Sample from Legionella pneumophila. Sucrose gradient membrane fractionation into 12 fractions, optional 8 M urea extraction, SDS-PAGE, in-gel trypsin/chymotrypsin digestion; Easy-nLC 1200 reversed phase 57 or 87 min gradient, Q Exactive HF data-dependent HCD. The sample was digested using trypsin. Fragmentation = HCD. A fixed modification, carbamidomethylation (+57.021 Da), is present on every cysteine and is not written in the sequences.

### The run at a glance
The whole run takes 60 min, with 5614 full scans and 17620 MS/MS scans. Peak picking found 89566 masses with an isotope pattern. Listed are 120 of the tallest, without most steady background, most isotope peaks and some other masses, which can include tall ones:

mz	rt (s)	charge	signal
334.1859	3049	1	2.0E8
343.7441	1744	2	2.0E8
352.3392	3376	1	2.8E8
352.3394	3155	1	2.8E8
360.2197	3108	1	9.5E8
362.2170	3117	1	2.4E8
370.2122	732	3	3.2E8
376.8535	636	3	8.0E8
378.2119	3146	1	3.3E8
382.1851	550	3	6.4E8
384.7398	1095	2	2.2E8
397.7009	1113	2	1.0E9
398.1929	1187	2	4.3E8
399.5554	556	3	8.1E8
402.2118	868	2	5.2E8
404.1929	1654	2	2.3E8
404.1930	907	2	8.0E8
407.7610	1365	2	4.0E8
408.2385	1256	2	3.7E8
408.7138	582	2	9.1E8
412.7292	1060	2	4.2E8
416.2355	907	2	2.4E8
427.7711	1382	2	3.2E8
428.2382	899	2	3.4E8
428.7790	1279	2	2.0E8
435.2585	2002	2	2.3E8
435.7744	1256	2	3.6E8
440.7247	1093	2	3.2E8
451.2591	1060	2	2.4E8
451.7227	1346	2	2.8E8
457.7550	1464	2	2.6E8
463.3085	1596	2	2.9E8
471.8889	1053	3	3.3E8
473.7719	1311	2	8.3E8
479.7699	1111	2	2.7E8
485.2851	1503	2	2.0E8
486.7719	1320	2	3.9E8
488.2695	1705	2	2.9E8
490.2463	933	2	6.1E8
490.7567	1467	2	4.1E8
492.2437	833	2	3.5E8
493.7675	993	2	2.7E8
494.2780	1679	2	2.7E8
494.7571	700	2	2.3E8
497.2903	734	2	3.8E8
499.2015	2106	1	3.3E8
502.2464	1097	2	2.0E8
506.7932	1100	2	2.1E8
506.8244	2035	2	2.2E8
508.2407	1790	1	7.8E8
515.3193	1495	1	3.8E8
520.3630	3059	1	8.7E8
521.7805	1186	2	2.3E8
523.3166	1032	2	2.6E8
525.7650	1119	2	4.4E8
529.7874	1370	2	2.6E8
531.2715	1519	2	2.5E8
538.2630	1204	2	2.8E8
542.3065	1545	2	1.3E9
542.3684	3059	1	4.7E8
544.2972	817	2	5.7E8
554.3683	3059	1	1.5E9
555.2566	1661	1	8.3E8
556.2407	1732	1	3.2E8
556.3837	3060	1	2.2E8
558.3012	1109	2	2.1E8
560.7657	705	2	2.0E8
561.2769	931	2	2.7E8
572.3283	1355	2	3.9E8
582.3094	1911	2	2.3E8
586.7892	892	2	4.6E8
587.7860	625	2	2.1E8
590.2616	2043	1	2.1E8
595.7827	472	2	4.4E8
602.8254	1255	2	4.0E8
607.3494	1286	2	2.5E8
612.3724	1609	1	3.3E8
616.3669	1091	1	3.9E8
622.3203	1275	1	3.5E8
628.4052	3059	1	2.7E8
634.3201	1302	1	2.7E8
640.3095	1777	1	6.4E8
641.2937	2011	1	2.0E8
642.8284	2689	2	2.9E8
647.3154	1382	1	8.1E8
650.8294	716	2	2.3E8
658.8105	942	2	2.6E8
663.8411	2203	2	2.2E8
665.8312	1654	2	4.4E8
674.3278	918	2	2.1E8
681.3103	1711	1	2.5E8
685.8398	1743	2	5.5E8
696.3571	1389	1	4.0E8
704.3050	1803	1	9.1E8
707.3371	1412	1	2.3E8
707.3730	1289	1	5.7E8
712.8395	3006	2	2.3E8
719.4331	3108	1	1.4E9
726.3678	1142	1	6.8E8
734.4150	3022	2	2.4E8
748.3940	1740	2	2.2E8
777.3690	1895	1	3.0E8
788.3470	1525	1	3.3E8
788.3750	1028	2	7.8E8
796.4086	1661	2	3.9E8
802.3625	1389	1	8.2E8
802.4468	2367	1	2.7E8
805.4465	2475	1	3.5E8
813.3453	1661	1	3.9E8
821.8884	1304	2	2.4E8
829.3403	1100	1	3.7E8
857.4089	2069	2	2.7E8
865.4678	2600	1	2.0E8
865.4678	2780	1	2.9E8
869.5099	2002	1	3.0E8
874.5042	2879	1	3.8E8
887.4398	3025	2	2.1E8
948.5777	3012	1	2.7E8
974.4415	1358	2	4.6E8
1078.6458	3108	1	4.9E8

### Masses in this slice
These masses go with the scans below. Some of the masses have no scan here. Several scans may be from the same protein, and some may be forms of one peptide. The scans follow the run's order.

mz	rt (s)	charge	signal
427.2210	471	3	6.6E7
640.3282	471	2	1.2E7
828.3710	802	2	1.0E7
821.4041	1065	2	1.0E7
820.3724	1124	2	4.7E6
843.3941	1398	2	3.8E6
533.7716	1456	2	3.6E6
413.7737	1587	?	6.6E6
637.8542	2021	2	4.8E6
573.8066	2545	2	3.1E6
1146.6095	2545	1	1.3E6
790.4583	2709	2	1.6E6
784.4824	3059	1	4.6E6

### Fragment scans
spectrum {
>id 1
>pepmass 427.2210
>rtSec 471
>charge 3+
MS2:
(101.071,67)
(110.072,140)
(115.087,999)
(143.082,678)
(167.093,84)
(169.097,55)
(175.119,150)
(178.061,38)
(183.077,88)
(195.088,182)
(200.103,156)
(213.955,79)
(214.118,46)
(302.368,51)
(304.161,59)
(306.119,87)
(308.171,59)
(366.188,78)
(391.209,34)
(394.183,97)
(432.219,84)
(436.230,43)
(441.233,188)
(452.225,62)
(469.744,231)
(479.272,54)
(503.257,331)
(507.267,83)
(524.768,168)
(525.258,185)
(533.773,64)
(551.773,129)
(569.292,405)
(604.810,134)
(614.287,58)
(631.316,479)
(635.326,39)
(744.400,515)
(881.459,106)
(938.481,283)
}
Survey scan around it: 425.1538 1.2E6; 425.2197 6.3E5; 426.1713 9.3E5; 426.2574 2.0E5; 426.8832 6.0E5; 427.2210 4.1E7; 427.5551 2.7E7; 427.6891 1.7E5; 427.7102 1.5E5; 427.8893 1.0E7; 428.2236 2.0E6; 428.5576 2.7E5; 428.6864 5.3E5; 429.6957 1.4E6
Possible identities:
1) AAAQGHLQAQER (99%)
Explained peaks: y1 (175.119) | y2 (304.161) | y3 (432.219) | y4 (503.257) | y5 (631.316) | y6 (744.400) | y7 (881.459) | y7^2 (441.233) | y8 (938.481) | y8^2 (469.744) | y9^2 (533.773) | y10^2 (569.292) | y11^2 (604.810) | b2 (143.082) | b3 (214.118) | y5-NH3 (614.287) | y9-H2O^2 (524.768) | y9-NH3^2 (525.258) | a2 (115.087) | int. GH-CO (167.093) | int. GH (195.088) | int. AQ (200.103) | int. GHL (308.171) | int. AQGH (394.183) | int. QGHL (436.230) | immonium Q (101.071) | immonium H (110.072)

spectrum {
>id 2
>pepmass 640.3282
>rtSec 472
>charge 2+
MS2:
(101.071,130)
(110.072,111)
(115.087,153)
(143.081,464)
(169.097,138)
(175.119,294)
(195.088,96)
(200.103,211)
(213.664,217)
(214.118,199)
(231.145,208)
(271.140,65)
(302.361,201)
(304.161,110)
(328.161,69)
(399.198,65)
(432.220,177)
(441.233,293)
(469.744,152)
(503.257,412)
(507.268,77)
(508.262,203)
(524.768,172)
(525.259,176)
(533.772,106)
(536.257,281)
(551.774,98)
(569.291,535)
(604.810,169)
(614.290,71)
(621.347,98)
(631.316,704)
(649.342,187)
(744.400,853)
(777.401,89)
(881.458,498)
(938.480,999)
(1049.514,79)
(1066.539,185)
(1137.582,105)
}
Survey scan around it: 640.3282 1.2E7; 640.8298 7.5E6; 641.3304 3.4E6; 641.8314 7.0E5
The same neutral mass as scan 1, in a different charge state and at about the same time. Shared peaks include that scan's y6, y7, y7^2, y8, y8^2, y9^2, y10^2 and y11^2.
Possible identities:
1) AAAQGHLQAQER (99%)
Explained peaks: y1 (175.119) | y2 (304.161) | y3 (432.220) | y4 (503.257) | y5 (631.316) | y6 (744.400) | y7 (881.458) | y7^2 (441.233) | y8 (938.480) | y8^2 (469.744) | y9 (1066.539) | y9^2 (533.772) | y10 (1137.582) | y10^2 (569.291) | y11^2 (604.810) | b2 (143.081) | b3 (214.118) | b5 (399.198) | b6 (536.257) | b7 (649.342) | b8 (777.401) | y5-NH3 (614.290) | y9-NH3 (1049.514) | y9-H2O^2 (524.768) | y9-NH3^2 (525.259) | a2 (115.087) | a6 (508.262) | a7 (621.347) | int. GH (195.088) | int. AQ (200.103) | int. AAQ (271.140) | int. QAQ (328.161) | immonium Q (101.071) | immonium H (110.072)

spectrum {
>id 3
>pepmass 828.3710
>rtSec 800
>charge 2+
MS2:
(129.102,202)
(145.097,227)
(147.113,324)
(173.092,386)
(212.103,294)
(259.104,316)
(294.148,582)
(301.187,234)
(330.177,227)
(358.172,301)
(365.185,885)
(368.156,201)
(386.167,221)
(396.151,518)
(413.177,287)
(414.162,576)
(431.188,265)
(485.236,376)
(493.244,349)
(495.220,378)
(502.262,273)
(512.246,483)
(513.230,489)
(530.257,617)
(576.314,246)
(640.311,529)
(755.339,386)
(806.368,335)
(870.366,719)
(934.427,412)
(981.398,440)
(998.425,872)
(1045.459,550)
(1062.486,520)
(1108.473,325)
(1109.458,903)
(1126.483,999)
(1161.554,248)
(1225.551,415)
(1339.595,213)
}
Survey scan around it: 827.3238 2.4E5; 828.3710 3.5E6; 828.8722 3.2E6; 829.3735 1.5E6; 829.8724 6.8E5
Possible identities:
1) ATGSNVQQDDFQAM[+15.9949]K (99%)
Explained peaks: y1 (147.113) | y2 (294.148) | y3 (365.185) | y4 (493.244) | y5 (640.311) | y6 (755.339) | y7 (870.366) | y8 (998.425) | y9 (1126.483) | y10 (1225.551) | y11 (1339.595) | b2 (173.092) | b5 (431.188) | b6 (530.257) | y1-H2O (129.102) | y3-CH4SO (301.187) | y5-CH4SO (576.314) | y7-CH4SO (806.368) | y8-CH4SO (934.427) | y8-NH3 (981.398) | y9-CH4SO (1062.486) | y9-H2O (1108.473) | y9-NH3 (1109.458) | y10-CH4SO (1161.554) | b3-H2O (212.103) | b5-H2O (413.177) | b5-NH3 (414.162) | b6-H2O (512.246) | b6-NH3 (513.230) | a2 (145.097) | a6 (502.262) | int. GSN (259.104) | int. GSNV (358.172)

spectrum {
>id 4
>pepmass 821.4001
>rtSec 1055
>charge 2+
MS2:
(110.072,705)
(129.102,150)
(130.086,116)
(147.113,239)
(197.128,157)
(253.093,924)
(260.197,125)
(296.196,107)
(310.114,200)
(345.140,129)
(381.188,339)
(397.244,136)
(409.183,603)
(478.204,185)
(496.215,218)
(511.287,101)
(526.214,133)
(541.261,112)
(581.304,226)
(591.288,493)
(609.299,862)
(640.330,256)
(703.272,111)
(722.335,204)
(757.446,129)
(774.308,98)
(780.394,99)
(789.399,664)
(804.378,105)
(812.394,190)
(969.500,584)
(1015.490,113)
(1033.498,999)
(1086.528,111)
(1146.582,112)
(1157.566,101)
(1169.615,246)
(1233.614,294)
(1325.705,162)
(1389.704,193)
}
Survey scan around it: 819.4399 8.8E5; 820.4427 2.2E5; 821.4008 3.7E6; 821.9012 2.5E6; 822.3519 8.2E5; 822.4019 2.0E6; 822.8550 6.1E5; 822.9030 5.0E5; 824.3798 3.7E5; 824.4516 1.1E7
Possible identities:
1) HDGVSLPQNSM[+15.9949]EAIK (99%)
Explained peaks: y1 (147.113) | y2 (260.197) | y9 (1033.498) | y10 (1146.582) | y11 (1233.614) | y13 (1389.704) | b2 (253.093) | b3 (310.114) | b4 (409.183) | b5 (496.215) | b6 (609.299) | y1-H2O (129.102) | y1-NH3 (130.086) | y9-CH4SO (969.500) | y9-H2O (1015.490) | y11-CH4SO (1169.615) | y13-CH4SO (1325.705) | b5-H2O (478.204) | b6-H2O (591.288) | a4 (381.188) | a6 (581.304) | precursor-CH4SO^2 (789.399) | precursor-H2O^2 (812.394) | int. VSLP (397.244) | int. PQNSM[+15.9949]E (703.272) | immonium H (110.072)

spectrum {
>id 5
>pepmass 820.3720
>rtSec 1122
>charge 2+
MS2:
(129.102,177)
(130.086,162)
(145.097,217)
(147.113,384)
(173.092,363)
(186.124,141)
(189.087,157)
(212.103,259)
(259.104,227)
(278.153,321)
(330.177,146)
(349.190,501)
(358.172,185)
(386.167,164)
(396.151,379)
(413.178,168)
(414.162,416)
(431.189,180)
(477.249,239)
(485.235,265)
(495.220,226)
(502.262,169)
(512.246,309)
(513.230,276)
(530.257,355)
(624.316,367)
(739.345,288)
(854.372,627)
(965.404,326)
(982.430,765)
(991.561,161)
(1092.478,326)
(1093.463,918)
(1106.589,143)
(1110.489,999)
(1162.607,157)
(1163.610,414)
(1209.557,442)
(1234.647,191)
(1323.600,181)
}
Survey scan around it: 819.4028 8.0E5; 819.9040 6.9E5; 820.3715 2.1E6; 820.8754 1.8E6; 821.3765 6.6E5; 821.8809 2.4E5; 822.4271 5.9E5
Against scan 3, this peptide measures about 16.00 Da lighter. The peaks in common include that scan's b2, b5, b6 and y1. Shifted by that mass: scan 3's y2 to 278.153, y3 to 349.190, y4 to 477.249, y5 to 624.316, y6 to 739.345.
Possible identities:
1) ATGSNVQQDDFQAMK (99%)
Explained peaks: y1 (147.113) | y2 (278.153) | y3 (349.190) | y4 (477.249) | y5 (624.316) | y6 (739.345) | y7 (854.372) | y8 (982.430) | y9 (1110.489) | y10 (1209.557) | y11 (1323.600) | b2 (173.092) | b5 (431.189) | b6 (530.257) | y1-H2O (129.102) | y1-NH3 (130.086) | y8-NH3 (965.404) | y9-H2O (1092.478) | y9-NH3 (1093.463) | b3-H2O (212.103) | b5-H2O (413.178) | b5-NH3 (414.162) | b6-H2O (512.246) | b6-NH3 (513.230) | a2 (145.097) | a6 (502.262) | int. GSN (259.104) | int. GSNV (358.172)

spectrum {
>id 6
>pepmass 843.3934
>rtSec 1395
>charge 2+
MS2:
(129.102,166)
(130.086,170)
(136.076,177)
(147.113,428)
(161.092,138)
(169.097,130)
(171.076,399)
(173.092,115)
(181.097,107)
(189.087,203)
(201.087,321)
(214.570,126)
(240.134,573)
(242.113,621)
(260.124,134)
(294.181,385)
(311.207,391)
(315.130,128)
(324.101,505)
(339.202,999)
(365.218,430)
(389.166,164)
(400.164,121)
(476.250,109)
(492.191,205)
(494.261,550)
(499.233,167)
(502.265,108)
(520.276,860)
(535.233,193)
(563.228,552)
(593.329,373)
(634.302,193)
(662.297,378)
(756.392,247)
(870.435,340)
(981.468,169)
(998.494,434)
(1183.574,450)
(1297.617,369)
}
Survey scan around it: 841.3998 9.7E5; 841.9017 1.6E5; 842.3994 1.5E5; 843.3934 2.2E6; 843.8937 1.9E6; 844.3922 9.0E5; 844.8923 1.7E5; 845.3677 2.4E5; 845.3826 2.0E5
Possible identities:
1) STAENGQQNYVEAFK (99%)
Explained peaks: y1 (147.113) | y2 (294.181) | y3 (365.218) | y4 (494.261) | y5 (593.329) | y6 (756.392) | y7 (870.435) | y8 (998.494) | y10 (1183.574) | y11 (1297.617) | b2 (189.087) | b3 (260.124) | b4 (389.166) | y1-H2O (129.102) | y1-NH3 (130.086) | y4-H2O (476.250) | y8-NH3 (981.468) | b2-H2O (171.076) | b3-H2O (242.113) | a2 (161.092) | int. TA (173.092) | int. AE (201.087) | int. AEN (315.130) | immonium Y (136.076)

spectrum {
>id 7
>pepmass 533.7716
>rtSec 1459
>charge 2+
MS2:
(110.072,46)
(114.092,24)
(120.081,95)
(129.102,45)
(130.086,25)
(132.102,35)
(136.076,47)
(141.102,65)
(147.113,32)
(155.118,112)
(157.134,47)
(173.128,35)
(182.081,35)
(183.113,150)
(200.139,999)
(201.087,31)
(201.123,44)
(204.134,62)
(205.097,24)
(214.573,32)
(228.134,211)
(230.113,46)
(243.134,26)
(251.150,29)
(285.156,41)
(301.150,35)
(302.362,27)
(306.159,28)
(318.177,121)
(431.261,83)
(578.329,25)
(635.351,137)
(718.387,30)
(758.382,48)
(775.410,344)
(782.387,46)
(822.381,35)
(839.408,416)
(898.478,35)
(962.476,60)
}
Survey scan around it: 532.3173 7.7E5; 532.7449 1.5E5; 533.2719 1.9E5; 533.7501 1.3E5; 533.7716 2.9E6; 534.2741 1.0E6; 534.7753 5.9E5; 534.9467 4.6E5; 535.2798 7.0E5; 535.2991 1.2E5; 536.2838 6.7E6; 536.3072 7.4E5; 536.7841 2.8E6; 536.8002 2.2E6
Possible identities:
1) NIGM[+15.9949]GFLNGK (99%)
Explained peaks: y1 (147.113) | y2 (204.134) | y3 (318.177) | y4 (431.261) | y5 (578.329) | y6 (635.351) | y7 (782.387) | y8 (839.408) | b2 (228.134) | b3 (285.156) | y1-H2O (129.102) | y1-NH3 (130.086) | y3-NH3 (301.150) | y7-CH4SO (718.387) | y8-CH4SO (775.410) | y8-NH3 (822.381) | a2 (200.139) | int. GF (205.097) | immonium F (120.081)

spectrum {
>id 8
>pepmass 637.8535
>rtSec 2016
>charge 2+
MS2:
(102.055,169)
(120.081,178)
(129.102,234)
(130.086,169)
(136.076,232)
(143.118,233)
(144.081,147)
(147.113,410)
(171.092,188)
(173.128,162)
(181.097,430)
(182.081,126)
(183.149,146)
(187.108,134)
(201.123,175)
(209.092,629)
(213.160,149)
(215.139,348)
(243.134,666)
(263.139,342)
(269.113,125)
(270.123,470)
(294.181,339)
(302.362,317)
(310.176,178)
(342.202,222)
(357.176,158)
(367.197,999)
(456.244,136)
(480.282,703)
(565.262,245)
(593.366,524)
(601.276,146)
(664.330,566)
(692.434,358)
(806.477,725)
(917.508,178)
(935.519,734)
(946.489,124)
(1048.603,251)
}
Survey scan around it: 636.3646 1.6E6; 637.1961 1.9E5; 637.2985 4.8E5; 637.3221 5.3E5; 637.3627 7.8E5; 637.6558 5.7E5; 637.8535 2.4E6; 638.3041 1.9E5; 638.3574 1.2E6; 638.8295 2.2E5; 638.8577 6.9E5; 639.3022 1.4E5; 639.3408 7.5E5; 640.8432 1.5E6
Possible identities:
1) EPIENVIIGYK (99%)
Explained peaks: y1 (147.113) | y2 (310.176) | y3 (367.197) | y4 (480.282) | y5 (593.366) | y6 (692.434) | y7 (806.477) | y8 (935.519) | y9 (1048.603) | y1-H2O (129.102) | y1-NH3 (130.086) | y8-H2O (917.508) | b2-H2O (209.092) | b5-H2O (565.262) | b6-H2O (664.330) | a1 (102.055) | int. VI (213.160) | int. IE-CO (215.139) | int. IE (243.134) | int. IEN (357.176) | int. IENV (456.244) | immonium Y (136.076)

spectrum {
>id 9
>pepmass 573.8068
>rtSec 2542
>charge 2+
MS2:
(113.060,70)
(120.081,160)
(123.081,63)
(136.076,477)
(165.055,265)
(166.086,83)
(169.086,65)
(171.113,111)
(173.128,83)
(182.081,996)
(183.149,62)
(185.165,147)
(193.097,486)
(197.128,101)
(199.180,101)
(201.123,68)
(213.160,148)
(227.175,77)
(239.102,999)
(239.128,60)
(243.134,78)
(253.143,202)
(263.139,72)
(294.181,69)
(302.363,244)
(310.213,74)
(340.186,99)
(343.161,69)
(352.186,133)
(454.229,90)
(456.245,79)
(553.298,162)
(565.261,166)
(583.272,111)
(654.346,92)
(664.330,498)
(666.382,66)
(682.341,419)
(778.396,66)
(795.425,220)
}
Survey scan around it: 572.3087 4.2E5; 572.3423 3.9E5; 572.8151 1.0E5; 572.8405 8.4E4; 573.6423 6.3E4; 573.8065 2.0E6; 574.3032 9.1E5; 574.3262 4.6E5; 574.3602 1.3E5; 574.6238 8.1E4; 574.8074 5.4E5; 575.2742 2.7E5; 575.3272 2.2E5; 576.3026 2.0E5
Against scan 8, the neutral mass is about 128.09 Da lighter. Moved by the same mass: scan 8's y2 to 182.081 (y1 here), y3 to 239.102 (y2 here), y4 to 352.186 (y3 here).
Possible identities:
1) EPIENVIIGY (99%)
Explained peaks: y1 (182.081) | y2 (239.102) | y3 (352.186) | b3 (340.186) | b5 (583.272) | b6 (682.341) | b7 (795.425) | b5-H2O (565.261) | b6-H2O (664.330) | b7-NH3 (778.396) | a6 (654.346) | int. IG (171.113) | int. VI-CO (185.165) | int. II-CO (199.180) | int. VI (213.160) | int. II (227.175) | int. IE (243.134) | int. ENV (343.161) | int. PIEN (454.229) | int. IENV (456.245) | int. PIENV (553.298) | int. PIENVI (666.382) | immonium Y (136.076)

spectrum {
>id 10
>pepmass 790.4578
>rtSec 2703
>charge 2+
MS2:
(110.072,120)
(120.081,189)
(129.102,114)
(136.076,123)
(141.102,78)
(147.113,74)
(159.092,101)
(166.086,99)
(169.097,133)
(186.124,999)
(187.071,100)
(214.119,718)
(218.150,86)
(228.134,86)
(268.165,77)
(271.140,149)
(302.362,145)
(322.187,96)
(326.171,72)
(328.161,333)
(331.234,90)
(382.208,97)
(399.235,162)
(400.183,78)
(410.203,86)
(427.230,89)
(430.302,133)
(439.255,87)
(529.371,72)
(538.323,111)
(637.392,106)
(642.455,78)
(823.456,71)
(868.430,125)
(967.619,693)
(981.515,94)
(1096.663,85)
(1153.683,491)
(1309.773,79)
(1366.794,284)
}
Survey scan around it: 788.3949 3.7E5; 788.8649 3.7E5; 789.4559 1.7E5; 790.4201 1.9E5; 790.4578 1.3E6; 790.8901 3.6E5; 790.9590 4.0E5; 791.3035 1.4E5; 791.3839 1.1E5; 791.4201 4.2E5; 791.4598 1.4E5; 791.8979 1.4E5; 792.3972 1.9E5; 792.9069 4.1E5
Possible identities:
1) NVGGVGEPLDLVVLAK (99%)
Explained peaks: y1 (147.113) | y2 (218.150) | y3 (331.234) | y4 (430.302) | y5 (529.371) | y6 (642.455) | y9 (967.619) | y10 (1096.663) | y11 (1153.683) | y13 (1309.773) | y14 (1366.794) | b2 (214.119) | b3 (271.140) | b4 (328.161) | b5 (427.230) | y1-H2O (129.102) | b5-NH3 (410.203) | a2 (186.124) | a5 (399.235) | int. GE (187.071) | int. PLD (326.171) | int. PLDL (439.255) | int. PLDLV (538.323) | int. PLDLVV (637.392)

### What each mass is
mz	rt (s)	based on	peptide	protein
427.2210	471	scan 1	AAAQGHLQAQER	TPR repeat protein (Q5ZWM3)
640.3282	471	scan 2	AAAQGHLQAQER	TPR repeat protein (Q5ZWM3)
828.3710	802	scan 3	ATGSNVQQDDFQAM[+15.9949]K	TPR repeat protein (Q5ZWM3)
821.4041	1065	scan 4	HDGVSLPQNSM[+15.9949]EAIK	TPR repeat protein (Q5ZWM3)
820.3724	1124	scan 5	ATGSNVQQDDFQAMK	TPR repeat protein (Q5ZWM3)
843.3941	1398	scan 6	STAENGQQNYVEAFK	TPR repeat protein (Q5ZWM3)
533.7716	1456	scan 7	NIGM[+15.9949]GFLNGK	TPR repeat protein (Q5ZWM3)
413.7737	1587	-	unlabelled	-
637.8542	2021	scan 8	EPIENVIIGYK	TPR repeat protein (Q5ZWM3)
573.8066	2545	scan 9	EPIENVIIGY	TPR repeat protein (Q5ZWM3)
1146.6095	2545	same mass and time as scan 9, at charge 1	EPIENVIIGY	TPR repeat protein (Q5ZWM3)
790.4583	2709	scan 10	NVGGVGEPLDLVVLAK	Adenylate/guanylate cyclase domain-containing protein (A0AAN5Q2L7)
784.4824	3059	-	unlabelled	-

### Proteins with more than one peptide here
- Scans 1, 2, 3, 4, 5, 6, 7, 8 and 9: 7 peptides of TPR repeat protein (lpg1062, Q5ZWM3). These scans cover residues 29-39, 160-174, 232-246, 262-271, 304-318 and 323-334 of its 342 residues.